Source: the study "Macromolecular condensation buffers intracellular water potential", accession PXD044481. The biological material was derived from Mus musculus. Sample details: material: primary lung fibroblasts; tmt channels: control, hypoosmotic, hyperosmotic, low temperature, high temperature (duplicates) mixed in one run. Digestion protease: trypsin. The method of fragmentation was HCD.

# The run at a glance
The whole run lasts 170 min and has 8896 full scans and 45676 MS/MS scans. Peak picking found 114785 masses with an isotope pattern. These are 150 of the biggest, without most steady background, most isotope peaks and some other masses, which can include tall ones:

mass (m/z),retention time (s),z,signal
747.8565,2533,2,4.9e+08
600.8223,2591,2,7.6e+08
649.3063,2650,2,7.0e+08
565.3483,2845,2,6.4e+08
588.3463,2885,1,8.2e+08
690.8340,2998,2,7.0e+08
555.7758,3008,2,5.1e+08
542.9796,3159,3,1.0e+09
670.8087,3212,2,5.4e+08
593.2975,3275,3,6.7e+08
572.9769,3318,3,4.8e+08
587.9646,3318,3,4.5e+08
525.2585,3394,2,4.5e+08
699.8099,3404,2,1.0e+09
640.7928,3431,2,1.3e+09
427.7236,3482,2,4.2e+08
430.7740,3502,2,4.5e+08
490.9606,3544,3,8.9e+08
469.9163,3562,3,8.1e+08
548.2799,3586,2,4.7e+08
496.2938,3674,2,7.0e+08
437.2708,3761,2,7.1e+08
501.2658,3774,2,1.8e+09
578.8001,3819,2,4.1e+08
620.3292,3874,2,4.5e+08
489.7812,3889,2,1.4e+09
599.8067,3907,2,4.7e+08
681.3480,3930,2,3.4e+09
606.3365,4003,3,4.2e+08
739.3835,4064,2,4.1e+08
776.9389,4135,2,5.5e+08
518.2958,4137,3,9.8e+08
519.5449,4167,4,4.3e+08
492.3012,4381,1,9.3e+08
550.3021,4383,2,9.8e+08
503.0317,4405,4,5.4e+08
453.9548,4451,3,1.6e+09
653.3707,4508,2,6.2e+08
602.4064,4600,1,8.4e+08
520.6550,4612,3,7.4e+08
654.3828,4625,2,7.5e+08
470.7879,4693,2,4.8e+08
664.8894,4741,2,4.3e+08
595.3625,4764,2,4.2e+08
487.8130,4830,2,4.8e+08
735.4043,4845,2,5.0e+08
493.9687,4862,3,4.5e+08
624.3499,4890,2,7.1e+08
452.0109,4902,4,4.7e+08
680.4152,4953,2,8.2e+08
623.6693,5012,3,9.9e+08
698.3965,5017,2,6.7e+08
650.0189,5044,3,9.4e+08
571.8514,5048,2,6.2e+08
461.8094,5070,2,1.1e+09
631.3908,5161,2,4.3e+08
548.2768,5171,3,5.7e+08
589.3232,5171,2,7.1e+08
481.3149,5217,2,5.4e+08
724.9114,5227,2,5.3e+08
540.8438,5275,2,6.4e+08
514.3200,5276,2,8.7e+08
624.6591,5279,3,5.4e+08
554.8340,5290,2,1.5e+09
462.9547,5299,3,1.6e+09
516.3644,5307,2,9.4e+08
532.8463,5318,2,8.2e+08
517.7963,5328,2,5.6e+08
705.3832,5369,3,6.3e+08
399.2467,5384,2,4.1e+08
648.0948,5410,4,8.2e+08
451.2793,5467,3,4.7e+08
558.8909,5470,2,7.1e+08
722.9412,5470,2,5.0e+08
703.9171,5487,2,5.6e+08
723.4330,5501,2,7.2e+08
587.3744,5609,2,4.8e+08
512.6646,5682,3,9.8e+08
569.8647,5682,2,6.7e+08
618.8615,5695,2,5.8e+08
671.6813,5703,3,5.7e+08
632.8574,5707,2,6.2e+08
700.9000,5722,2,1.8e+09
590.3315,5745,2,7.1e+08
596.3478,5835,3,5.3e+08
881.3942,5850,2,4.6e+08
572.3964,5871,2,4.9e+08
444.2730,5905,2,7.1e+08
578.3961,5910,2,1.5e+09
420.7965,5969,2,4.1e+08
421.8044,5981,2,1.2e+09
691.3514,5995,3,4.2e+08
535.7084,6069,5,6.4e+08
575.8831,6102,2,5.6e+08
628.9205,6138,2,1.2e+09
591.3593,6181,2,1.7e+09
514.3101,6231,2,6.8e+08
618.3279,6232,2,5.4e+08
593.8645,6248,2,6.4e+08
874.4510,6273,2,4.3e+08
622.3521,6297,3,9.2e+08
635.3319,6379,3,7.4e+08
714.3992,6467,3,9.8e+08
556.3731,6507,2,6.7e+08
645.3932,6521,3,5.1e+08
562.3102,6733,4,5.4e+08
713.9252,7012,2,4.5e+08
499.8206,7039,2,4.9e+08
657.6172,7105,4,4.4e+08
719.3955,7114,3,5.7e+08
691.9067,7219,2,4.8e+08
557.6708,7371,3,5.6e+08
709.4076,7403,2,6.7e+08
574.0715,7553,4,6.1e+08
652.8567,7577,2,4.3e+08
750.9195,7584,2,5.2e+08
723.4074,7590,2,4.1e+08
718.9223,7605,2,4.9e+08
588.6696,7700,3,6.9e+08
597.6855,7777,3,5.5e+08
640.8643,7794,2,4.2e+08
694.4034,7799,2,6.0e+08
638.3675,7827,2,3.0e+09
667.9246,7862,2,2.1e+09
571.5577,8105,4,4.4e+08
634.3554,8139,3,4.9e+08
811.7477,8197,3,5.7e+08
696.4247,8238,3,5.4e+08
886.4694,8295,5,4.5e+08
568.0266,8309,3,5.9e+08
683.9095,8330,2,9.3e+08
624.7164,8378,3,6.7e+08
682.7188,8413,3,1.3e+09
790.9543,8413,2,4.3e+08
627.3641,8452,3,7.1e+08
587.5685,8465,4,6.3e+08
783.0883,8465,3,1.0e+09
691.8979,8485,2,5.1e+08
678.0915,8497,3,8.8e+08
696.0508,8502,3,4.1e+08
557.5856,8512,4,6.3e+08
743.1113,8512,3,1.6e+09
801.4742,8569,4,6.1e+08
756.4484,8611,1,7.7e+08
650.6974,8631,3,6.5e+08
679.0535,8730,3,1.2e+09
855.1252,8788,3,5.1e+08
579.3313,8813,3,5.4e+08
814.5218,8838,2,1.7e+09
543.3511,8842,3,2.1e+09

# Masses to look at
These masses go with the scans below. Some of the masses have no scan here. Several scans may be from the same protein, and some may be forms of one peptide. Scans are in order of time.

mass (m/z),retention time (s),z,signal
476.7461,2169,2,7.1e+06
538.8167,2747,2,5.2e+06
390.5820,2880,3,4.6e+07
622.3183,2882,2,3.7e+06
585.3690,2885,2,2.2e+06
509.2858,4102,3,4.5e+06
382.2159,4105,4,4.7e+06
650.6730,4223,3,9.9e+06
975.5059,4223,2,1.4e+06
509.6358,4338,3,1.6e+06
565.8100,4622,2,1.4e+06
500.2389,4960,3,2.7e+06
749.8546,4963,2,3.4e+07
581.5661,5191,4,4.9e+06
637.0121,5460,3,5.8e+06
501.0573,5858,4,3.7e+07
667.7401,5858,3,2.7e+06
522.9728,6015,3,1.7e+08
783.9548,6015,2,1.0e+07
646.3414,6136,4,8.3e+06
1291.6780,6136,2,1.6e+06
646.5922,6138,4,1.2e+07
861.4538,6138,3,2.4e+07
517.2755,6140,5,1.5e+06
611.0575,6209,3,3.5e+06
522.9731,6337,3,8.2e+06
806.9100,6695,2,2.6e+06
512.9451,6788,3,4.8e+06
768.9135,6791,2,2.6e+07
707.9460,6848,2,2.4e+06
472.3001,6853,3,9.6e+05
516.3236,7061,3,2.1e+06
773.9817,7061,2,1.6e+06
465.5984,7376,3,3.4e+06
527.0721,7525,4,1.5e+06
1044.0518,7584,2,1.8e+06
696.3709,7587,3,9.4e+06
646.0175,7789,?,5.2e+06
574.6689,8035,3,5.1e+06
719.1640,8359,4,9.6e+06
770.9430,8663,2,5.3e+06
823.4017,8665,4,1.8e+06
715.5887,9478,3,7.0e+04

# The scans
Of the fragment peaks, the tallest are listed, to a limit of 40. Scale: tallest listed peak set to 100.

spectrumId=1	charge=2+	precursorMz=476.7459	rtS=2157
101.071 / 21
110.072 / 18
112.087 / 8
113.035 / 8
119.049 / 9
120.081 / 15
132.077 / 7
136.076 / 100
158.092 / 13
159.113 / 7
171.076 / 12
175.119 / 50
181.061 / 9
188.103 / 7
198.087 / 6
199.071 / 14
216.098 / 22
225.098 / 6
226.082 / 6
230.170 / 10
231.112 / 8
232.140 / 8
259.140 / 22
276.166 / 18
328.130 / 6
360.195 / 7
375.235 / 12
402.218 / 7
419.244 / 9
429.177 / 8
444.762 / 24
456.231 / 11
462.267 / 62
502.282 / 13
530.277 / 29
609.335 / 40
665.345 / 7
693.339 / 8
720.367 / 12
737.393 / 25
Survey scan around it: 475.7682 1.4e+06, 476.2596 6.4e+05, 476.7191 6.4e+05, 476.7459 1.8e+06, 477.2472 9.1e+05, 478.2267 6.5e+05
Interpreted peaks:
ion	m/z
y1 +R	175.12
y2 +G	232.14
y4 +AG	360.20
b2 +(tmt)-MT	462.27
y1-NH3	158.09
R-NH3 immonium	112.09
tag ion	230.17
Possible sequences:
1. (tmt)-MTMAGGR [50%]

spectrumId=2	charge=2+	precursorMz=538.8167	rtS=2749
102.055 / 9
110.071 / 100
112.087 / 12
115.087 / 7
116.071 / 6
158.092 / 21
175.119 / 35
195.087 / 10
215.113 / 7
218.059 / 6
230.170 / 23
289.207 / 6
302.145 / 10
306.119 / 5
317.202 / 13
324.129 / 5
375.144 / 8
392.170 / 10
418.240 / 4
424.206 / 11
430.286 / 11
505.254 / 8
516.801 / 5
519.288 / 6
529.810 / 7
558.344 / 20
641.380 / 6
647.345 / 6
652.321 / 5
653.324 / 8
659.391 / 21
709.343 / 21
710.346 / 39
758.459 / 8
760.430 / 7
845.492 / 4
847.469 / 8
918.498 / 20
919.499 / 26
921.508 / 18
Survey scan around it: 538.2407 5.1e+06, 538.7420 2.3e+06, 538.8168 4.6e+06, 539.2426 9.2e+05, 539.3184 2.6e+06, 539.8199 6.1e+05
Interpreted peaks:
ion	m/z
y1 +R	175.12
y4 +VSG	418.24
y5 +T	519.29
y6 +Q	647.35
y7 +L	760.43
b1 +(tmt)-S	317.20
b2 +L	430.29
b3 +Q	558.34
b4 +T	659.39
b5 +V	758.46
b6 +S	845.49
y1-NH3	158.09
y2-NH3	215.11
y3-NH3	302.15
b4-H2O	641.38
a1	289.21
precursor-H2O²⁺	529.81
R-NH3 immonium	112.09
tag ion	230.17
Possible sequences:
1. (tmt)-SLQTVSGR [99%]

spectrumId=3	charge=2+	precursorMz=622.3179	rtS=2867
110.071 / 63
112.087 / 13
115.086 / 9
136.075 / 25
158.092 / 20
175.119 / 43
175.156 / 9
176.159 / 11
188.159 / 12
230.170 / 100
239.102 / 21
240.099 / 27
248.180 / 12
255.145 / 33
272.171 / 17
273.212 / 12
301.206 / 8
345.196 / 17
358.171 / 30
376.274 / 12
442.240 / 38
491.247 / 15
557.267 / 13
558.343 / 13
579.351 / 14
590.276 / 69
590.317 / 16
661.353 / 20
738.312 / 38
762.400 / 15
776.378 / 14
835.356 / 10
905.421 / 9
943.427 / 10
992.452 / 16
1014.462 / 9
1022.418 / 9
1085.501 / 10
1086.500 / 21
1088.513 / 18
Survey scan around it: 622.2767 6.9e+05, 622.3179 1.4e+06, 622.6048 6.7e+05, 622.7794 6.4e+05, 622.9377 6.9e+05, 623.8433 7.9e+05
Interpreted peaks:
ion	m/z
y1 +R	175.12
y9	943.43
b1 +(tmt)-A	301.21
b4 +GMT	590.32
b5 +A	661.35
b6 +T	762.40
y1-NH3	158.09
a1	273.21
R-NH3 immonium	112.09
Y immonium	136.08
tag ion	230.17
Possible sequences:
1. (tmt)-AGMTATYGSR [99%]

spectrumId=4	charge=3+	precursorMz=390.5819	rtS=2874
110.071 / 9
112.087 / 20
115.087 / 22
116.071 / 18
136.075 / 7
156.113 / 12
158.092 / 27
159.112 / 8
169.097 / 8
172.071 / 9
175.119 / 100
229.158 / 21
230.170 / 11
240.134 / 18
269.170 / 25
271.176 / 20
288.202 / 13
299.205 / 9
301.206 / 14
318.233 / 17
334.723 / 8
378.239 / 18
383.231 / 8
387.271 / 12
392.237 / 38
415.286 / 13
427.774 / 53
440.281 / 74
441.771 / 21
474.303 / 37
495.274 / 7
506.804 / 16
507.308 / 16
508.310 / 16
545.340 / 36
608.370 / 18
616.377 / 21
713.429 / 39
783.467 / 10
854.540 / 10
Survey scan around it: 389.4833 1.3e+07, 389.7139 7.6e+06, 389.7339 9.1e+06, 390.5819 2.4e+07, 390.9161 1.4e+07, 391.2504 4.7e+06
Interpreted peaks:
ion	m/z
y1 +R	175.12
y2 +L	288.20
y3 +V	387.27
y4 +S	474.30
y5 +A	545.34
y6 +A	616.38
y7 +P	713.43
b1 +(tmt)-A	301.21
b2²⁺ +R	229.16
b6	783.47
b6²⁺	392.24
b7²⁺ +V	441.77
y1-NH3	158.09
y2-NH3	271.18
b2-NH3	440.28
b3-NH3²⁺	269.17
b4-NH3	608.37
b6-H2O²⁺	383.23
internal PA	169.10
internal PAA	240.13
R-NH3 immonium	112.09
tag ion	230.17
Possible sequences:
1. (tmt)-ARPAASVLR [99%]

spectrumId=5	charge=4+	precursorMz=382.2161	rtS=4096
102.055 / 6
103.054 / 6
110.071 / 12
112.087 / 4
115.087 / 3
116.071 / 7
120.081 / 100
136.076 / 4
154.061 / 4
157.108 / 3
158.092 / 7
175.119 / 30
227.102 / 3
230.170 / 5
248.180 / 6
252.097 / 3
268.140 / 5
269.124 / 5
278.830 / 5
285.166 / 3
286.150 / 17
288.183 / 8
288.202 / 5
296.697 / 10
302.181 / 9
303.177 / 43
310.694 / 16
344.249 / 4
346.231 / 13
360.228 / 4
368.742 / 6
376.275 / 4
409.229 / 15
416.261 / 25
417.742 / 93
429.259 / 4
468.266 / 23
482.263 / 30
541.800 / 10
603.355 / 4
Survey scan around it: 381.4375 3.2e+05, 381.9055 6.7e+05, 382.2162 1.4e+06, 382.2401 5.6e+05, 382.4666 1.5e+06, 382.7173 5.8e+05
Interpreted peaks:
ion	m/z
y1 +R	175.12
y2 +Q	303.18
y3 +L	416.26
b3²⁺ +(tmt)-RPH	310.69
b4²⁺ +V	360.23
b5²⁺ +D	417.74
b5³⁺	278.83
b6²⁺ +E	482.26
y1-H2O	157.11
y1-NH3	158.09
y2-H2O	285.17
y2-NH3	286.15
b3-NH3	603.36
b3-NH3²⁺	302.18
b5-NH3²⁺	409.23
E immonium	102.06
H immonium	110.07
R-NH3 immonium	112.09
F immonium	120.08
tag ion	230.17
Possible sequences:
1. (tmt)-RPHVDEFLQR [99%]

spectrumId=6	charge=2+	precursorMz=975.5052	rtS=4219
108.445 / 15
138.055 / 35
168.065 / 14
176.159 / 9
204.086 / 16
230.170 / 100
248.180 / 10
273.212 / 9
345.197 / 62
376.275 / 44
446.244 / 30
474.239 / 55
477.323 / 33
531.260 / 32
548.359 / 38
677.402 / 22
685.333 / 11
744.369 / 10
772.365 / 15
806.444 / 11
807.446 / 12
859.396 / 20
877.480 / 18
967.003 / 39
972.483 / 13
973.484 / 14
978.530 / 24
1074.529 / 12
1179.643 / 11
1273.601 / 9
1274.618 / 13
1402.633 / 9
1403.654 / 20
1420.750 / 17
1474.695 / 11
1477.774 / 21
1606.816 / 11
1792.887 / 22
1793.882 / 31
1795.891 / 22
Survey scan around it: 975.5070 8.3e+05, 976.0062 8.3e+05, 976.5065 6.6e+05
Interpreted peaks:
ion	m/z
y1 +K(tmt)	376.28
y2 +T	477.32
y3 +A	548.36
y4 +E	677.40
y5 +E	806.44
y6 +A	877.48
y7 +T	978.53
b1 +(tmt)-D	345.20
b2 +E	474.24
b3 +G	531.26
b5 +PG	685.33
b6 +S	772.37
b7 +S	859.40
b8 +I	972.48
b11 +TAE	1273.60
a2	446.24
a6	744.37
tag ion	230.17
b8 isotope	973.48
Possible sequences:
1. (tmt)-DEGPGSSITAEEATK(tmt) [99%]

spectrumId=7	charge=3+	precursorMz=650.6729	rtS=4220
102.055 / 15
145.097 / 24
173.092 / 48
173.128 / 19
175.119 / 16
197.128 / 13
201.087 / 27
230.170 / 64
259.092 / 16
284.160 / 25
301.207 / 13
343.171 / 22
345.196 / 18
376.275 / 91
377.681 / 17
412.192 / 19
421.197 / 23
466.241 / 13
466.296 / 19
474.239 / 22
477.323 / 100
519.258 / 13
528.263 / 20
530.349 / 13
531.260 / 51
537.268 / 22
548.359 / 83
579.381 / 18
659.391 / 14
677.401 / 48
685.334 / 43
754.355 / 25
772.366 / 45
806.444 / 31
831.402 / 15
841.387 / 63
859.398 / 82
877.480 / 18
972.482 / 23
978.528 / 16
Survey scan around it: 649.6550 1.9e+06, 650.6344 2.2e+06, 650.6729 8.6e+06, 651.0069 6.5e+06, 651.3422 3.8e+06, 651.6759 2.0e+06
The same neutral mass as scan 6, at another charge and at about the same time. Recurring here: that scan's b8, y1, y2, y3, y4, y5, y6 and y7.
Interpreted peaks:
ion	m/z
y1 +K(tmt)	376.28
y2 +T	477.32
y3 +A	548.36
y4 +E	677.40
y5 +E	806.44
y6 +A	877.48
y7 +T	978.53
b1 +(tmt)-D	345.20
b2 +E	474.24
b3 +G	531.26
b5 +PG	685.33
b6 +S	772.37
b7 +S	859.40
b8 +I	972.48
y3-H2O	530.35
y4-H2O	659.39
b6-H2O	754.36
b7-H2O	841.39
a7	831.40
internal TA-CO	145.10
internal TA	173.09
internal AE	201.09
internal EE	259.09
E immonium	102.06
tag ion	230.17
Possible sequences:
1. (tmt)-DEGPGSSITAEEATK(tmt) [99%]

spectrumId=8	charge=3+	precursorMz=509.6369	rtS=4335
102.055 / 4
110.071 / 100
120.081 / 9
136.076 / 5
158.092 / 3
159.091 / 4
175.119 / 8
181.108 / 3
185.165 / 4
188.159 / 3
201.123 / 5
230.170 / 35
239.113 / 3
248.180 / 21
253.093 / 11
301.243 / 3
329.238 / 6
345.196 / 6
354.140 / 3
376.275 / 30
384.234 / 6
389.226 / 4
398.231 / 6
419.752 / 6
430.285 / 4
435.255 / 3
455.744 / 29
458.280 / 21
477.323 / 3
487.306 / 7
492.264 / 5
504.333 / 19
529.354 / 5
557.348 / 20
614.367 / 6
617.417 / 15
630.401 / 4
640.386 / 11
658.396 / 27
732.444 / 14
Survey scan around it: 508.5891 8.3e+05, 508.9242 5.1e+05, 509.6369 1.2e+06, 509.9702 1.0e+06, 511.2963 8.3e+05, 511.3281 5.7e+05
Interpreted peaks:
ion	m/z
y1 +K(tmt)	376.28
y2 +Q	504.33
y3 +L	617.42
y4 +D	732.44
y5²⁺ +H	435.26
b1 +(tmt)-V	329.24
b2 +E	458.28
b3 +V	557.35
b4 +T	658.40
b5²⁺ +H	398.23
b6²⁺ +D	455.74
y2-NH3	487.31
b4-H2O	640.39
b5-H2O²⁺	389.23
a1	301.24
a2	430.29
a3	529.35
a4	630.40
internal VT	201.12
internal TH	239.11
internal HD	253.09
internal THD	354.14
E immonium	102.06
H immonium	110.07
tag ion	230.17
Possible sequences:
1. (tmt)-VEVTHDLQK(tmt) [99%]

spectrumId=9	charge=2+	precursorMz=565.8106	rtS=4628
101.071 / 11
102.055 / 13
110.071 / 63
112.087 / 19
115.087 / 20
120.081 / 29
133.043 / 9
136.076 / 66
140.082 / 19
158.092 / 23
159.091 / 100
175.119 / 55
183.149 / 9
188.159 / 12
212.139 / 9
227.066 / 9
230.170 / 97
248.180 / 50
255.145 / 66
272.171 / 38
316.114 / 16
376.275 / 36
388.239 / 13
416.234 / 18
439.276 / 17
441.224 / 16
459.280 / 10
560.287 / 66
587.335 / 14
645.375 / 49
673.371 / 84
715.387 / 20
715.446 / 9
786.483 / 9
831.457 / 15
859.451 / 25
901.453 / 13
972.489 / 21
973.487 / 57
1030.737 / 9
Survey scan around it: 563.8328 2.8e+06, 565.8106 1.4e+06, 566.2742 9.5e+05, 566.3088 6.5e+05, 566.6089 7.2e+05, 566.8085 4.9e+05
Interpreted peaks:
ion	m/z
y1 +R	175.12
y2 +P	272.17
y6	715.39
b2 +(tmt)-GE	416.23
b4 +SG	560.29
b5 +I	673.37
b6 +W	859.45
y1-NH3	158.09
y2-NH3	255.15
y3-NH3	441.22
a2	388.24
a5	645.38
a6	831.46
E immonium	102.06
R-NH3 immonium	112.09
W immonium	159.09
tag ion	230.17
Possible sequences:
1. (tmt)-GESGIWPR [99%]

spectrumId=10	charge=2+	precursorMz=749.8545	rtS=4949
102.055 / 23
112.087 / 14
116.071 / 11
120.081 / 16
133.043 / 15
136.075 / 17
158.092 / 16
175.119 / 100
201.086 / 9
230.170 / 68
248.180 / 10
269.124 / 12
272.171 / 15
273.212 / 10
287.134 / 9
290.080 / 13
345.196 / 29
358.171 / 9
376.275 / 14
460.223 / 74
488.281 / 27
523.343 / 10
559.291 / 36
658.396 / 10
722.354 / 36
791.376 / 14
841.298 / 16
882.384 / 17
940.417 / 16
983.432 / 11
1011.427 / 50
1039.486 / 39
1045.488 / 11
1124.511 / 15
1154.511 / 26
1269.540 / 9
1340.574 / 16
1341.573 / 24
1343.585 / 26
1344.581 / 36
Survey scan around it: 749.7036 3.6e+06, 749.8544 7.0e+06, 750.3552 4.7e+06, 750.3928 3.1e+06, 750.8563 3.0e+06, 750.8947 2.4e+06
Interpreted peaks:
ion	m/z
y1 +R	175.12
y4 +LAE	488.28
y7 +YC(cam)E	940.42
y8 +V	1039.49
y9 +D	1154.51
b1 +(tmt)-D	345.20
b2 +D	460.22
b3 +V	559.29
b4 +Y	722.35
b5 +C(cam)	882.38
b6 +E	1011.43
b7 +L	1124.51
y1-NH3	158.09
y2-NH3	287.13
y3-NH3	358.17
a6	983.43
internal AE	201.09
internal C(cam)E	290.08
E immonium	102.06
R-NH3 immonium	112.09
C(cam) immonium	133.04
Y immonium	136.08
tag ion	230.17
Possible sequences:
1. (tmt)-DDVYC(cam)ELAER [99%]

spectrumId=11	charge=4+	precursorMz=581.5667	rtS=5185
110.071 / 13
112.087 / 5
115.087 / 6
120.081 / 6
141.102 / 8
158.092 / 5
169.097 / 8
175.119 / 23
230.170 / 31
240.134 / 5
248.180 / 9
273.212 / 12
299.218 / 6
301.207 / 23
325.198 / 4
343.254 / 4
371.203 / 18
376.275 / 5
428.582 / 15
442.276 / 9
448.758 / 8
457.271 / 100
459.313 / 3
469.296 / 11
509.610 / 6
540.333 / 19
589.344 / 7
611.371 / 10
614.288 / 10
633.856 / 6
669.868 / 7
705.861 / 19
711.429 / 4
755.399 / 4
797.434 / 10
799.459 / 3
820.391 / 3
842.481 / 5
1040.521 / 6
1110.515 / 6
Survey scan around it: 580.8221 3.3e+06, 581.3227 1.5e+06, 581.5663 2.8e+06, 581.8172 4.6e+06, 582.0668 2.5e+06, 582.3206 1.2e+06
Interpreted peaks:
ion	m/z
y1 +R	175.12
y4 +PGL	442.28
y5 +F	589.34
y8²⁺ +PAR	457.27
y11³⁺ +VRD	428.58
y14³⁺ +AGD	509.61
b1 +(tmt)-A	301.21
b3 +PA	469.30
b4 +A	540.33
b5 +A	611.37
b7 +AD	797.43
b10 +AGD	1040.52
b13²⁺ +VRD	705.86
y1-NH3	158.09
y7-NH3	799.46
y8-NH3²⁺	448.76
y11-NH3²⁺	633.86
y14-NH3²⁺	755.40
a1	273.21
internal PA-CO	141.10
internal PA	169.10
internal PAA	240.13
internal PAR	325.20
internal DVR	371.20
R-NH3 immonium	112.09
F immonium	120.08
tag ion	230.17
Possible sequences:
1. (tmt)-APAAAADAGDVRDPARFPGLR [99%]

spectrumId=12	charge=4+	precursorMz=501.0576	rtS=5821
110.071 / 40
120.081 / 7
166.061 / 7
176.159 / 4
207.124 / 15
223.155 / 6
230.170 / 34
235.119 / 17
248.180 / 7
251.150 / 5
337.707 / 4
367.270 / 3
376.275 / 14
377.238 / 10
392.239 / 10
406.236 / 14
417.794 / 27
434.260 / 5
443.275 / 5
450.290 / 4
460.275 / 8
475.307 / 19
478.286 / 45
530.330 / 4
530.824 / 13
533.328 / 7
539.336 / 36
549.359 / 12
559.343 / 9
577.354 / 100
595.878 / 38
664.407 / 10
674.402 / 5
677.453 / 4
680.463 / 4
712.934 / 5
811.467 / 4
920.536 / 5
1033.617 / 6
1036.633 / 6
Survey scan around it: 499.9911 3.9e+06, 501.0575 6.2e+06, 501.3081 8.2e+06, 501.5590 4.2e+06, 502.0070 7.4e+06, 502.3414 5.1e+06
Interpreted peaks:
ion	m/z
y1 +K(tmt)	376.28
y2²⁺ +K(tmt)	367.27
y3²⁺ +T	417.79
y4²⁺ +D	475.31
y5²⁺ +Q	539.34
y6²⁺ +L	595.88
y7²⁺ +H	664.41
y7³⁺	443.28
y8²⁺ +P	712.93
b1 +(tmt)-F	377.24
b2 +T	478.29
b3 +V	577.35
b4 +P	674.40
b5 +H	811.47
b5²⁺	406.24
y5-H2O²⁺	530.33
y5-NH3²⁺	530.82
b2-H2O	460.28
b3-H2O	559.34
a2	450.29
a3	549.36
internal PH-CO	207.12
internal HL-CO	223.16
internal PH	235.12
internal HL	251.15
H immonium	110.07
F immonium	120.08
tag ion	230.17
Possible sequences:
1. (tmt)-FTVPHLQDTK(tmt)K(tmt) [99%]

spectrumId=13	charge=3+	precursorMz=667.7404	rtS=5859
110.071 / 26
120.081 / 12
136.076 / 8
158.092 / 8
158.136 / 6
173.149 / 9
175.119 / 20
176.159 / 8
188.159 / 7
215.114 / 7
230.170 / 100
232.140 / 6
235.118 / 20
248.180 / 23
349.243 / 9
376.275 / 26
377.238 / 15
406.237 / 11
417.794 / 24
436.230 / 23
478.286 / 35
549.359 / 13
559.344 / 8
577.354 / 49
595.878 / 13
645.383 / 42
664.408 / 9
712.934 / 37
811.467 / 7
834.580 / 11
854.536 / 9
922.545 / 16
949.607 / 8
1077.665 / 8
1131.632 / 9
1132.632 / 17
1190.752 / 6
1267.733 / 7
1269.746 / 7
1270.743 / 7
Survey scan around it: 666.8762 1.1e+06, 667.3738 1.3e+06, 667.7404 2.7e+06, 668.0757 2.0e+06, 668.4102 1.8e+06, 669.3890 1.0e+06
The same neutral mass as scan 12, in a different charge state. Recurring here: scan 12's b3, b5, b5²⁺, y1, y3²⁺, y6²⁺, y7²⁺ and y8²⁺.
Interpreted peaks:
ion	m/z
y1 +K(tmt)	376.28
y3 +TK(tmt)	834.58
y3²⁺	417.79
y4 +D	949.61
y5 +Q	1077.67
y6 +L	1190.75
y6²⁺	595.88
y7²⁺ +H	664.41
y8²⁺ +P	712.93
b1 +(tmt)-F	377.24
b2 +T	478.29
b3 +V	577.35
b5 +PH	811.47
b5²⁺	406.24
b3-H2O	559.34
a1	349.24
a3	549.36
internal PH	235.12
H immonium	110.07
F immonium	120.08
tag ion	230.17
Possible sequences:
1. (tmt)-FTVPHLQDTK(tmt)K(tmt) [99%]

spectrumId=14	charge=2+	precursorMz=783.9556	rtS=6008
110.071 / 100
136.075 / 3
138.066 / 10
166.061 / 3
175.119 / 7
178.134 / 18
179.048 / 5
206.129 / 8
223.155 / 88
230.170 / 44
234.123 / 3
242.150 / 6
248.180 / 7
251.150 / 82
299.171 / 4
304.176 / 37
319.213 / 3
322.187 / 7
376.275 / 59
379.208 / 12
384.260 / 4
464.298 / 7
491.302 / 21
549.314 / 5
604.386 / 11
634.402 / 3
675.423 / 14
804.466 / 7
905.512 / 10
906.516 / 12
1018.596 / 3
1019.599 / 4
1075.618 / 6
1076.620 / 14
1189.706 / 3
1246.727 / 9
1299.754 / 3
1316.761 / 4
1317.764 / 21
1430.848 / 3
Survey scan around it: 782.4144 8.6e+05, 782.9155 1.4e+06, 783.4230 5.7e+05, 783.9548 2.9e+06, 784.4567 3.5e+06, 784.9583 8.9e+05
Interpreted peaks:
ion	m/z
y1 +K(tmt)	376.28
y2 +D	491.30
y3 +I	604.39
y4 +A	675.42
y5 +E	804.47
y6 +T	905.51
y7 +L	1018.60
y8 +G	1075.62
y11 +AGL	1316.76
b2 +HL	251.15
b3 +A	322.19
b4 +G	379.21
b6 +LG	549.31
b3-H2O	304.18
a2	223.16
internal LAG	242.15
internal AGLG	299.17
H immonium	110.07
tag ion	230.17
Possible sequences:
1. HLAGLGLTEAIDK(tmt) [99%]

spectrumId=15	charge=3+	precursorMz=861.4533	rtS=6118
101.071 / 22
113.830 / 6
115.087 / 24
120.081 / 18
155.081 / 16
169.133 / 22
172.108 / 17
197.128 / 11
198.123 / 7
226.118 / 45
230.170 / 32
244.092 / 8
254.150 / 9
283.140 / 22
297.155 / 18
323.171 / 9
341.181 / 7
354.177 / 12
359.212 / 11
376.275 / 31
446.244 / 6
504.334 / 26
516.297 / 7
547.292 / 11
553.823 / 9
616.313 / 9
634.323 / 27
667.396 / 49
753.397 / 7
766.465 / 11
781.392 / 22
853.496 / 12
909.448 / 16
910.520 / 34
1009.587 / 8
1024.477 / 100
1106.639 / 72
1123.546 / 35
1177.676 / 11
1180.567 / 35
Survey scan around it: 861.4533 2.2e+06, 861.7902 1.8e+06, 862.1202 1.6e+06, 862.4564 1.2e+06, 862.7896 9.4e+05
Interpreted peaks:
ion	m/z
y1 +K(tmt)	376.28
y2 +Q	504.33
y3 +Y	667.40
y4 +V	766.47
y5 +S	853.50
y6 +G	910.52
y7 +V	1009.59
y8 +P	1106.64
y8²⁺	553.82
y9 +A	1177.68
b1 +(tmt)-E	359.21
b2 +S	446.24
b3 +T	547.29
b4 +S	634.32
b5 +F	781.39
b6 +Q	909.45
b7 +D	1024.48
b8 +V	1123.55
b9 +G	1180.57
b4-H2O	616.31
a5	753.40
internal GP	155.08
internal PV-CO	169.13
internal PV	197.13
internal PQ-CO	198.12
internal PQ	226.12
internal QD	244.09
internal VGP	254.15
internal GPQ	283.14
internal PQA	297.16
internal PVGS	341.18
internal GPQA	354.18
Q immonium	101.07
F immonium	120.08
tag ion	230.17
Possible sequences:
1. (tmt)-ESTSFQDVGPQAPVGSVYQK(tmt) [99%]

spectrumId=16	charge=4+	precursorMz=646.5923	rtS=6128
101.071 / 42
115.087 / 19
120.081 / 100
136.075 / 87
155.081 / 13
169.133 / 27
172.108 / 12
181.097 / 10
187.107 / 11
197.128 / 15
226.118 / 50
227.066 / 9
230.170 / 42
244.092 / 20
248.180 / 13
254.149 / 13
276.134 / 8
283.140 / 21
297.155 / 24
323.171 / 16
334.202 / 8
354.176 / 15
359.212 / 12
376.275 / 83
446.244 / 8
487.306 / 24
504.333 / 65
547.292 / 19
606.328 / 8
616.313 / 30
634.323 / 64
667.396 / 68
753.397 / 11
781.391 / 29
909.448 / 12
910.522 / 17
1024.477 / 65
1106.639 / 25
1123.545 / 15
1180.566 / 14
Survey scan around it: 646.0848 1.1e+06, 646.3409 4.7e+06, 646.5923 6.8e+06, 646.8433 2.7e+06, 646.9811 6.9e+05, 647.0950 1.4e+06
Interpreted peaks:
ion	m/z
y1 +K(tmt)	376.28
y2 +Q	504.33
y3 +Y	667.40
y3²⁺	334.20
y6 +GSV	910.52
y8 +PV	1106.64
b1 +(tmt)-E	359.21
b2 +S	446.24
b3 +T	547.29
b4 +S	634.32
b5 +F	781.39
b6 +Q	909.45
b7 +D	1024.48
b8 +V	1123.55
b9 +G	1180.57
y2-NH3	487.31
b4-H2O	616.31
a4	606.33
a5	753.40
internal GP	155.08
internal PV-CO	169.13
internal SV	187.11
internal PV	197.13
internal PQ	226.12
internal QD	244.09
internal VGP	254.15
internal FQ	276.13
internal GPQ	283.14
internal PQA	297.16
internal GPQA	354.18
Q immonium	101.07
F immonium	120.08
Y immonium	136.08
tag ion	230.17
Possible sequences:
1. (tmt)-ESTSFQDVGPQAPVGSVYQK(tmt) as its M+1 isotope [99%]

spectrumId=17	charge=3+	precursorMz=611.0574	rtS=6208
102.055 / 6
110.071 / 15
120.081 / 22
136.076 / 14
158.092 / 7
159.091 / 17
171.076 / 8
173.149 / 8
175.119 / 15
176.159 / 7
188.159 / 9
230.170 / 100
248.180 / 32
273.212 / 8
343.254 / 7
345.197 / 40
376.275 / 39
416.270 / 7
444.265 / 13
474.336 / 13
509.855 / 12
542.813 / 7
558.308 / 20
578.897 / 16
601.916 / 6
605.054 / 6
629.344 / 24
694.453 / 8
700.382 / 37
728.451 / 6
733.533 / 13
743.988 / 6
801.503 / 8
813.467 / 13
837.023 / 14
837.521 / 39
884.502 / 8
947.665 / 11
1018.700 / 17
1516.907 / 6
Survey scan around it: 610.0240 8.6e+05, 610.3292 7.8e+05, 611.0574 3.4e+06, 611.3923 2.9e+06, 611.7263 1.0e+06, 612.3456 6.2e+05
Interpreted peaks:
ion	m/z
y1 +K(tmt)	376.28
y2 +K(tmt)	733.53
y4 +TL	947.67
y4²⁺	474.34
y5 +A	1018.70
y5²⁺	509.86
b6	813.47
b7 +A	884.50
b10²⁺ +TLK(tmt)	728.45
precursor-H2O³⁺	605.05
E immonium	102.06
tag ion	230.17
Possible sequences:
1. TK(tmt)APGEATLK(tmt)K(tmt) [65%]

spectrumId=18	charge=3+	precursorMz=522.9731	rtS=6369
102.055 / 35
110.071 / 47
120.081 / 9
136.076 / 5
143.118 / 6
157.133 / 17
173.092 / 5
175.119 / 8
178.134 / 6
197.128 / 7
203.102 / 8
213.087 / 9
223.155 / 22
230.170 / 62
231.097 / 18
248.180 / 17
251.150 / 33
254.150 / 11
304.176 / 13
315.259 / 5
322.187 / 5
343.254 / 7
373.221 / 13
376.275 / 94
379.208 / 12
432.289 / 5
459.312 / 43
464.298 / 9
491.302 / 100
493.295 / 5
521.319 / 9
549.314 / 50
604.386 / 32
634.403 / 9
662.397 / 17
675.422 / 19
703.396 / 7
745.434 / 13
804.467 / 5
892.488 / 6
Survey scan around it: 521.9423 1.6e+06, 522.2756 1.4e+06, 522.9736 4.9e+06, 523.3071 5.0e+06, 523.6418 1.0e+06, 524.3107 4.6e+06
The same neutral mass as scan 14, in a different charge state, but 6 min later. Recurring here: that scan's b3, b4, b6, y1, y2, y3, y4 and y5.
Interpreted peaks:
ion	m/z
y1 +K(tmt)	376.28
y2 +D	491.30
y3 +I	604.39
y4 +A	675.42
y5 +E	804.47
b2 +HL	251.15
b3 +A	322.19
b4 +G	379.21
b6 +LG	549.31
b7 +L	662.40
b9 +TE	892.49
b3-H2O	304.18
b8-H2O	745.43
b8-H2O²⁺	373.22
a2	223.16
a6	521.32
a7	634.40
internal TE-CO	203.10
internal TE-H2O	213.09
internal TE	231.10
E immonium	102.06
H immonium	110.07
tag ion	230.17
Possible sequences:
1. HLAGLGLTEAIDK(tmt) [99%]

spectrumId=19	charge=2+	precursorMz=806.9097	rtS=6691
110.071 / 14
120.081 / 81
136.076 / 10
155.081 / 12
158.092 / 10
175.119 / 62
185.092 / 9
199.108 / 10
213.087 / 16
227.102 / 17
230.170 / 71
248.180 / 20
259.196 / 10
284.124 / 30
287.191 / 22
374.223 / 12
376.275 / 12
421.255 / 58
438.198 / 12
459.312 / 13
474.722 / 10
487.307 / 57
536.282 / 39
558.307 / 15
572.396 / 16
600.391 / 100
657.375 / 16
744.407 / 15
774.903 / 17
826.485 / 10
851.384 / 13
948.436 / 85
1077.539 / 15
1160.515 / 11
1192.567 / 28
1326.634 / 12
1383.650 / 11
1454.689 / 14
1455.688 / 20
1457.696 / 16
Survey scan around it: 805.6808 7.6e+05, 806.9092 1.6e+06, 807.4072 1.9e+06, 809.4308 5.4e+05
Interpreted peaks:
ion	m/z
y1 +R	175.12
y3 +FV	421.26
y4 +D	536.28
y12	1326.63
b1 +(tmt)-G	287.19
b4 +PSS	558.31
b5 +V	657.38
b6 +S	744.41
b9 +FAD	1077.54
b10 +D	1192.57
y1-NH3	158.09
a1	259.20
F immonium	120.08
tag ion	230.17
Possible sequences:
1. (tmt)-GPSSVSFADDFVR [98%]

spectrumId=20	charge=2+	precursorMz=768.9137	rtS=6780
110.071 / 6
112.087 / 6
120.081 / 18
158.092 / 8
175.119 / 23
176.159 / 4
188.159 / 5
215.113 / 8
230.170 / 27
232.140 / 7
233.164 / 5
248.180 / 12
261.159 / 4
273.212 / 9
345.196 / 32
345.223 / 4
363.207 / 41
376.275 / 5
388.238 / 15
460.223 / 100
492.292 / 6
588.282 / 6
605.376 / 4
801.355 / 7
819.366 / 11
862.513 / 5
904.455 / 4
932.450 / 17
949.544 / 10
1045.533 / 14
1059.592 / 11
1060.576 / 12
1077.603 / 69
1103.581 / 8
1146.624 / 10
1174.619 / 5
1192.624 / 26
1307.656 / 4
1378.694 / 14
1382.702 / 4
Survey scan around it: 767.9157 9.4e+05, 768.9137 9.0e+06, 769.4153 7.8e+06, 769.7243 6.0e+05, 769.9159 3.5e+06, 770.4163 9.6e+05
Interpreted peaks:
ion	m/z
y1 +R	175.12
y2 +G	232.14
y3 +I	345.22
y4 +F	492.29
y5 +L	605.38
y8 +GSL	862.51
y9 +S	949.54
y10 +Q	1077.60
b1 +(tmt)-D	345.20
b2 +N(deam)	460.22
b3 +Q	588.28
b6 +SGS	819.37
b7 +L	932.45
b8 +L	1045.53
y1-NH3	158.09
y2-NH3	215.11
y10-H2O	1059.59
y10-NH3	1060.58
y11-H2O	1174.62
b6-H2O	801.36
a7	904.46
internal LF-CO	233.16
internal LF	261.16
R-NH3 immonium	112.09
F immonium	120.08
tag ion	230.17
Possible sequences:
1. (tmt)-DN(deam)QSGSLLFIGR [99%]

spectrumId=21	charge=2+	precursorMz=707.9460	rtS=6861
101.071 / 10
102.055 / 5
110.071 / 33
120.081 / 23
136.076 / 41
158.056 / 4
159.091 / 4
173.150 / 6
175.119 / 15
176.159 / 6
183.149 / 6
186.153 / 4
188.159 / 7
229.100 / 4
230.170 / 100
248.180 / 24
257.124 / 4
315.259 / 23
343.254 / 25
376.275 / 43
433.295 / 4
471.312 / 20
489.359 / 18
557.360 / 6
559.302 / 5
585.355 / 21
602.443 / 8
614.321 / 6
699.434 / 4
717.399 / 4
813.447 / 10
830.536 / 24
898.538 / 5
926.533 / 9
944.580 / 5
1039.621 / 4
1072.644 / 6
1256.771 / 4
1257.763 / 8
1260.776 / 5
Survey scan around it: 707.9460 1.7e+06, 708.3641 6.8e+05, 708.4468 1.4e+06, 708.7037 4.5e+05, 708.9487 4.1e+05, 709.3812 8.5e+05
Interpreted peaks:
ion	m/z
y1 +K(tmt)	376.28
y2 +L	489.36
y3 +I	602.44
y5 +PM	830.54
y6 +N	944.58
y7 +Q	1072.64
b1 +(tmt)-I	343.25
b2 +Q	471.31
b3 +N	585.36
b5 +PM	813.45
b6 +I	926.53
b7 +L	1039.62
a1	315.26
a3	557.36
a6	898.54
precursor-NH3²⁺	699.43
internal PM	229.10
Q immonium	101.07
tag ion	230.17
Possible sequences:
1. (tmt)-IQNPMILK(tmt) [99%]

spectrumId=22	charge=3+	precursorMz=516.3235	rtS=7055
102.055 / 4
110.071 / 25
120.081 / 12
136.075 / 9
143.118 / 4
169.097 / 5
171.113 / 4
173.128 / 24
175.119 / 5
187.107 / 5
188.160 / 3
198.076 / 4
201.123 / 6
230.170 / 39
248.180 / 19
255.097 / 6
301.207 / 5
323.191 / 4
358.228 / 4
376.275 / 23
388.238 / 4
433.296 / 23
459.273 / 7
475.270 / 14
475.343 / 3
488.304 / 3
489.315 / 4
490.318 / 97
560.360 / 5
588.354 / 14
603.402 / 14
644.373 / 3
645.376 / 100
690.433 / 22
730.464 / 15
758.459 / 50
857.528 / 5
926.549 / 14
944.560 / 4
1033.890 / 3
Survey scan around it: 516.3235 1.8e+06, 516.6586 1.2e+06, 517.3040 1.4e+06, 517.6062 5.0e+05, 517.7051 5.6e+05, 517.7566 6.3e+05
Interpreted peaks:
ion	m/z
y1 +K(tmt)	376.28
y2 +G	433.30
y3 +G	490.32
y4 +L	603.40
y5 +S	690.43
b1 +(tmt)-A	301.21
b2 +S	388.24
b3 +S	475.27
b4 +L	588.35
b5 +G	645.38
b6 +L	758.46
b7 +V	857.53
b8 +S	944.56
b8-H2O	926.55
a4	560.36
a6	730.46
internal LG-CO	143.12
internal VS-H2O	169.10
internal LG	171.11
internal SL-CO	173.13
internal VS	187.11
internal SL	201.12
tag ion	230.17
Possible sequences:
1. (tmt)-ASSLGLVSLGGK(tmt) [99%]

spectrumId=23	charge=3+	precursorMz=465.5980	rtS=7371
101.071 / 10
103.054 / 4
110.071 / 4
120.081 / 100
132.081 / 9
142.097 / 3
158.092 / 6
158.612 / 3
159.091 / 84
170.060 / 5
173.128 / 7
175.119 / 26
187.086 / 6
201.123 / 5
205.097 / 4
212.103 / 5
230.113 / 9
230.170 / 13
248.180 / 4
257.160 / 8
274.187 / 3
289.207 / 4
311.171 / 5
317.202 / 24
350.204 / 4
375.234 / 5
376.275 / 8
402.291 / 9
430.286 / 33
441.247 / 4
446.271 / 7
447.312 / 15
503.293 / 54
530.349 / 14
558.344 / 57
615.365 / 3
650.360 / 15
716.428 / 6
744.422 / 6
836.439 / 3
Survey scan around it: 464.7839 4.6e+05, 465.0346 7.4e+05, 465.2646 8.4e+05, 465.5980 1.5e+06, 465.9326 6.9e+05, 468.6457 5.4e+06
Interpreted peaks:
ion	m/z
y1 +R	175.12
y2 +V	274.19
y3 +T	375.23
y4 +A	446.27
y5 +G	503.29
y6 +F	650.36
y7 +W	836.44
b1 +(tmt)-S	317.20
b2 +L	430.29
b3 +Q	558.34
b4 +W	744.42
y1-NH3	158.09
y2-NH3	257.16
a1	289.21
a2	402.29
a3	530.35
a4	716.43
internal TV-CO	173.13
internal TV	201.12
internal FG	205.10
internal GAT-H2O	212.10
internal GAT	230.11
Q immonium	101.07
F immonium	120.08
W immonium	159.09
tag ion	230.17
Possible sequences:
1. (tmt)-SLQWFGATVR as its M+1 isotope [99%]

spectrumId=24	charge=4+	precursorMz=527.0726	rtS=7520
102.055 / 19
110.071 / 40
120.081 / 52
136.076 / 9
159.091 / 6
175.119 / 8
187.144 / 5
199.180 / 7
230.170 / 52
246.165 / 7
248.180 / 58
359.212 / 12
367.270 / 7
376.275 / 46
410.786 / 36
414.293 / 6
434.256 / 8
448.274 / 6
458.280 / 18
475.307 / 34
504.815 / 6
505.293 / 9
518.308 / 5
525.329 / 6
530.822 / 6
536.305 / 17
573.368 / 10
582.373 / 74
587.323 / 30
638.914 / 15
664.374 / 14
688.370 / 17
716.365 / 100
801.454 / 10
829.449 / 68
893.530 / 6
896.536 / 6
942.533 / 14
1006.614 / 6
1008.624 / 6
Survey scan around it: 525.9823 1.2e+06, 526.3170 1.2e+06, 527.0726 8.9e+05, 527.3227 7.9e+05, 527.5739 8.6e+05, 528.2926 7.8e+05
Interpreted peaks:
ion	m/z
y1 +K(tmt)	376.28
y2²⁺ +K(tmt)	367.27
y3²⁺ +S	410.79
y4²⁺ +E	475.31
y6²⁺ +LT	582.37
y7²⁺ +I	638.91
b1 +(tmt)-E	359.21
b2 +V	458.28
b3 +E	587.32
b4 +E	716.37
b5 +L	829.45
b6 +I	942.53
y6-H2O²⁺	573.37
a4	688.37
a5	801.45
E immonium	102.06
tag ion	230.17
Possible sequences:
1. (tmt)-EVEELILTESK(tmt)K(tmt) [99%]

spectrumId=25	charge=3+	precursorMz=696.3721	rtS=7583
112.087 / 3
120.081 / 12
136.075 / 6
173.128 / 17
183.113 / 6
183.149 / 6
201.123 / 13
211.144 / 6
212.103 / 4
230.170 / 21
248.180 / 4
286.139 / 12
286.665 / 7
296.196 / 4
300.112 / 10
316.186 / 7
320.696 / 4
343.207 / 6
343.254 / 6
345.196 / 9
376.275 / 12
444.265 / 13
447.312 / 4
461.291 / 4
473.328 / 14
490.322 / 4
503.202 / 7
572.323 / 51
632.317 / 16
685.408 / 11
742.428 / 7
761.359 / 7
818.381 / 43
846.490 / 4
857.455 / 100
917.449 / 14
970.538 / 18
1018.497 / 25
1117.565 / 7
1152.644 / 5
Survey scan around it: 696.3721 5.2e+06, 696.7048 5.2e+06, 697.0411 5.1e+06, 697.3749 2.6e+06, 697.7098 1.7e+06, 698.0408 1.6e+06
Interpreted peaks:
ion	m/z
y3 +PLS	316.19
y5 +C(cam)R	632.32
y6 +E	761.36
y7 +G	818.38
y8 +V	917.45
y9 +T	1018.50
y10 +V	1117.57
b1 +(tmt)-D	345.20
b2 +V	444.27
b3 +Q	572.32
b4 +I	685.41
b5 +G	742.43
b6 +D	857.46
b7 +I	970.54
y2-H2O	201.12
b9-H2O	1152.64
internal PL-CO	183.15
internal PL	211.14
internal IGD	286.14
internal GEC(cam)R	503.20
R-NH3 immonium	112.09
tag ion	230.17
Possible sequences:
1. (tmt)-DVQIGDIVTVGEC(cam)RPLS [99%]

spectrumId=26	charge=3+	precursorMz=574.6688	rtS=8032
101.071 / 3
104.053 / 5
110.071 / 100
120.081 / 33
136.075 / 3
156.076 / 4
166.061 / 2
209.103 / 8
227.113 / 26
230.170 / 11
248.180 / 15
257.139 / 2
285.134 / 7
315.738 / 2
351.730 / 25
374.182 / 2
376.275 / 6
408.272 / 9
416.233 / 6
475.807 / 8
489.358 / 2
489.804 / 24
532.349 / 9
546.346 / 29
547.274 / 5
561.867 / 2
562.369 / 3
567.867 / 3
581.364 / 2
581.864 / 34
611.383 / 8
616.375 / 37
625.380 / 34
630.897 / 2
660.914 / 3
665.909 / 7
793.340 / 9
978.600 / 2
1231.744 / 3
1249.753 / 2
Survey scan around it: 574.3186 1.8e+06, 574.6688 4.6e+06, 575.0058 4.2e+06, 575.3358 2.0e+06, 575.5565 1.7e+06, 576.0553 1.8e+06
Interpreted peaks:
ion	m/z
y2 +HA	227.11
y3 +F	374.18
b2²⁺ +(tmt)-K(tmt)D	351.73
b3²⁺ +L	408.27
b4 +Y	978.60
b4²⁺	489.80
b5²⁺ +L	546.35
b6²⁺ +A	581.86
b7 +S	1249.75
b7²⁺	625.38
y2-H2O	209.10
b7-H2O	1231.74
b7-H2O²⁺	616.38
b8-H2O²⁺	665.91
internal FH-CO	257.14
internal FH	285.13
H immonium	110.07
F immonium	120.08
Y immonium	136.08
tag ion	230.17
Possible sequences:
1. (tmt)-K(tmt)DLYLASVFHA [99%]

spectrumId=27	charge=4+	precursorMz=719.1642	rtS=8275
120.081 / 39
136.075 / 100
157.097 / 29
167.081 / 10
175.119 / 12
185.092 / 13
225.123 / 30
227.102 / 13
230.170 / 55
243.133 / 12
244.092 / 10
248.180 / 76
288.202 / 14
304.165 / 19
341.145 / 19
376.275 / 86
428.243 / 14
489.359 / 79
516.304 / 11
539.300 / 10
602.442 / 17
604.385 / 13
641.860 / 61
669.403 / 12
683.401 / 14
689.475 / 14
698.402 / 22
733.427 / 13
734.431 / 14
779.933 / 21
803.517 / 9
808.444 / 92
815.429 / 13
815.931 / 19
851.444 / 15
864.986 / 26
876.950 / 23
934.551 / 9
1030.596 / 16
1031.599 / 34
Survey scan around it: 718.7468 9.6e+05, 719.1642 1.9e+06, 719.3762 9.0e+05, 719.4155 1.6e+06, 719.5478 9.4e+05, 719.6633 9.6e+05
Interpreted peaks: none made
Possible sequences: not identified

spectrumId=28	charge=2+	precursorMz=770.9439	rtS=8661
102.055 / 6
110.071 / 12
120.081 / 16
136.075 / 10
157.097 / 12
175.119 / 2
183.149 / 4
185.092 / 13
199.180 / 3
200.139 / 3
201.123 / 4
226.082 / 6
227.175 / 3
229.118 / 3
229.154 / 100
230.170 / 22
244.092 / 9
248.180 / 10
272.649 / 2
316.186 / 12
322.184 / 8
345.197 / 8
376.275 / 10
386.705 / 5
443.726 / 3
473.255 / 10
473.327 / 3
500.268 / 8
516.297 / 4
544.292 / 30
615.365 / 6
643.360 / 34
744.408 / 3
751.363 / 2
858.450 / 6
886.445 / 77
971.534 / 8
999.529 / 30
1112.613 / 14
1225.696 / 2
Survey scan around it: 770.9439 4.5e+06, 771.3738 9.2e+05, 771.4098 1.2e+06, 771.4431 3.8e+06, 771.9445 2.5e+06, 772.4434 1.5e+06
Interpreted peaks:
ion	m/z
y2 +PL	229.15
y3 +S	316.19
b1 +(tmt)-D	345.20
b2 +Q	473.26
b3 +A	544.29
b4 +V	643.36
b6 +EN	886.45
b7 +I	999.53
b8 +L	1112.61
b9 +L	1225.70
a3	516.30
a4	615.37
a6	858.45
a7	971.53
internal SP-CO	157.10
internal SP	185.09
internal IL-CO	199.18
internal LS	201.12
internal EN-H2O	226.08
internal IL	227.18
internal VE	229.12
internal EN	244.09
E immonium	102.06
tag ion	230.17
Possible sequences:
1. (tmt)-DQAVENILLSPL [99%]

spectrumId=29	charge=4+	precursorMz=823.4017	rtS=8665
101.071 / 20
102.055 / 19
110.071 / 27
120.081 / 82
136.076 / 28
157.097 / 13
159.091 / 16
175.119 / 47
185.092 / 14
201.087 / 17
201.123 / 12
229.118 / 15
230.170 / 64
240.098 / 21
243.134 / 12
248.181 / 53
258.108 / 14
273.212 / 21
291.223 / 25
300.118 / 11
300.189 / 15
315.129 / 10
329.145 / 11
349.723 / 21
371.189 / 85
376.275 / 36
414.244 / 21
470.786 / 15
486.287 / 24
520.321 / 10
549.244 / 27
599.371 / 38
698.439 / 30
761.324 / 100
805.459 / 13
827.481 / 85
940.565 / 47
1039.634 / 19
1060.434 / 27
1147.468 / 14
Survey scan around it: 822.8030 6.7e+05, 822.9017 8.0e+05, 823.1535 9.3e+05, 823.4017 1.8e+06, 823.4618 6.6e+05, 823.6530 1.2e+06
Interpreted peaks:
ion	m/z
y1 +R	175.12
y4 +C(cam)VD	549.24
y6 +PD	761.32
y9 +PSD	1060.43
y10 +S	1147.47
b2 +(tmt)-QQ	486.29
b3 +L	599.37
b4 +V	698.44
b5 +E	827.48
b6 +L	940.57
b7 +V	1039.63
internal SP-CO	157.10
internal SP	185.09
internal AE	201.09
internal VE-CO	201.12
internal VE	229.12
internal EQ-H2O	240.10
internal EL	243.13
internal EQ	258.11
internal PSD	300.12
internal QAD	315.13
internal AEQ	329.15
internal LEQ	371.19
Q immonium	101.07
E immonium	102.06
F immonium	120.08
tag ion	230.17
Possible sequences:
1. (tmt)-QQLVELVAEQADLEQAFSPSDPDC(cam)VDR as its M+2 isotope [85%]

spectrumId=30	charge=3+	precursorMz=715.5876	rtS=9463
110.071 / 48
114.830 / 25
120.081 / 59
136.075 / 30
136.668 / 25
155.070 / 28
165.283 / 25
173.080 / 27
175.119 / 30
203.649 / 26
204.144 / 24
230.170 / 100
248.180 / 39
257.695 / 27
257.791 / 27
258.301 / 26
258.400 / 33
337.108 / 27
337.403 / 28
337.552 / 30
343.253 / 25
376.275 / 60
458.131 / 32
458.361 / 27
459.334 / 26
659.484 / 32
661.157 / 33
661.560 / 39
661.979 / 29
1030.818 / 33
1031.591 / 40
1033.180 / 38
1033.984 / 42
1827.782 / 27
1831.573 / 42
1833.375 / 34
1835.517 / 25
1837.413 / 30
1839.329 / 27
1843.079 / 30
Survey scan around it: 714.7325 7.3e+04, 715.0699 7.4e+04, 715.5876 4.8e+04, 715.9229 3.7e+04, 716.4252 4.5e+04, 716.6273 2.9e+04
Interpreted peaks: none made
Possible sequences: unidentified

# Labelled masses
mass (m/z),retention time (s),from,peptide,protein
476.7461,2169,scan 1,(tmt)-MTMAGGR (uncertain),"Kcnh1, if the peptide is right"
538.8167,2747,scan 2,(tmt)-SLQTVSGR,Api5
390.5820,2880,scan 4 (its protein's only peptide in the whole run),(tmt)-ARPAASVLR,Lemd2 (rests on one peptide)
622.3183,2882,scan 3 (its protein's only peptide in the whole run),(tmt)-AGMTATYGSR,Pkp2 (rests on one peptide)
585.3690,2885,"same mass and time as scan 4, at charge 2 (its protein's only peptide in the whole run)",(tmt)-ARPAASVLR,Lemd2 (rests on one peptide)
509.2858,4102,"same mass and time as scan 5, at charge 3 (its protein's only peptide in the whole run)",(tmt)-RPHVDEFLQR,Ctdsp1 (or a close relative) (rests on one peptide)
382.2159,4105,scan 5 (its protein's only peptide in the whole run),(tmt)-RPHVDEFLQR,Ctdsp1 (or a close relative) (rests on one peptide)
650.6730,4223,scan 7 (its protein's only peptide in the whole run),(tmt)-DEGPGSSITAEEATK(tmt),Xrcc5 (rests on one peptide)
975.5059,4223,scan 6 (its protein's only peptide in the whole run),(tmt)-DEGPGSSITAEEATK(tmt),Xrcc5 (rests on one peptide)
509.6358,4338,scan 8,(tmt)-VEVTHDLQK(tmt),Serpinh1
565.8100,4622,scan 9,(tmt)-GESGIWPR,Nbea
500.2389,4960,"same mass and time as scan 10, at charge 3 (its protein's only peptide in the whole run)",(tmt)-DDVYC(cam)ELAER,Ccdc80 (rests on one peptide)
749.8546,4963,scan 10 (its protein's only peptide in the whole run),(tmt)-DDVYC(cam)ELAER,Ccdc80 (rests on one peptide)
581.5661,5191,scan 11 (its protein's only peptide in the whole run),(tmt)-APAAAADAGDVRDPARFPGLR,Uncharacterized protein C1orf198 homolog (Q8C3W1) (rests on one peptide)
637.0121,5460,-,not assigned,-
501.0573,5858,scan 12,(tmt)-FTVPHLQDTK(tmt)K(tmt),Itga5
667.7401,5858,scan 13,(tmt)-FTVPHLQDTK(tmt)K(tmt),Itga5
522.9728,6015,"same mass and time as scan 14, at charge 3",HLAGLGLTEAIDK(tmt),Serpinh1
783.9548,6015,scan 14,HLAGLGLTEAIDK(tmt),Serpinh1
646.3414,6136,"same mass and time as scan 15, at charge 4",(tmt)-ESTSFQDVGPQAPVGSVYQK(tmt),Dbnl
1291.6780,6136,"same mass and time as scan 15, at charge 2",(tmt)-ESTSFQDVGPQAPVGSVYQK(tmt),Dbnl
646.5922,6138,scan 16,(tmt)-ESTSFQDVGPQAPVGSVYQK(tmt) as its M+1 isotope,Dbnl
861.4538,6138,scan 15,(tmt)-ESTSFQDVGPQAPVGSVYQK(tmt),Dbnl
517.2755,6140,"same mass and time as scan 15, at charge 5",(tmt)-ESTSFQDVGPQAPVGSVYQK(tmt),Dbnl
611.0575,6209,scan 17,TK(tmt)APGEATLK(tmt)K(tmt) (uncertain),"Kcnh1, if the peptide is right"
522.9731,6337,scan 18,HLAGLGLTEAIDK(tmt),Serpinh1
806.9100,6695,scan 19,(tmt)-GPSSVSFADDFVR,Serpinh1
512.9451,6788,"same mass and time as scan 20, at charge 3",(tmt)-DN(deam)QSGSLLFIGR,Serpinh1
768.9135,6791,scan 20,(tmt)-DN(deam)QSGSLLFIGR,Serpinh1
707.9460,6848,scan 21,(tmt)-IQNPMILK(tmt),Nbea
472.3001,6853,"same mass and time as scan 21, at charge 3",(tmt)-IQNPMILK(tmt),Nbea
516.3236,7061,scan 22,(tmt)-ASSLGLVSLGGK(tmt),Serpinh1
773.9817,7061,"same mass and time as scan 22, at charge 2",(tmt)-ASSLGLVSLGGK(tmt),Serpinh1
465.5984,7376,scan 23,(tmt)-SLQWFGATVR as its M+1 isotope,Itga5
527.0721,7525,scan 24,(tmt)-EVEELILTESK(tmt)K(tmt),Api5
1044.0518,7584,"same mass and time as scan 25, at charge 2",(tmt)-DVQIGDIVTVGEC(cam)RPLS,Rps11
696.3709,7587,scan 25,(tmt)-DVQIGDIVTVGEC(cam)RPLS,Rps11
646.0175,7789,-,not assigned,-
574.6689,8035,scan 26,(tmt)-K(tmt)DLYLASVFHA,Serpinh1
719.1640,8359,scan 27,not assigned,-
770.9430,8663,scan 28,(tmt)-DQAVENILLSPL,Serpinh1
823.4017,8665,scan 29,(tmt)-QQLVELVAEQADLEQAFSPSDPDC(cam)VDR as its M+2 isotope,Api5
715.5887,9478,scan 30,not assigned,-

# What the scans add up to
- Scans 2, 24 and 29: 3 peptides of Apoptosis inhibitor 5 (Api5, O35841). These scans cover residues 170-181 and 203-237 of its 504 residues.
- Scans 8, 14, 18, 19, 20, 22, 26 and 28: 7 peptides of Serpin H1 (Serpinh1, P19324). These scans cover residues 60-71, 74-85, 135-147, 310-331, 343-353 and 393-404 of its 417 residues.
- Scans 9 and 21: 2 peptides of Neurobeachin (Nbea, Q9EPN1). These scans cover residues 194-201 and 829-836 of its 2936 residues.
- Scans 12, 13 and 23: 2 peptides of Integrin alpha-5 (Itga5, P11688). These scans cover residues 141-150 and 752-762 of its 1053 residues.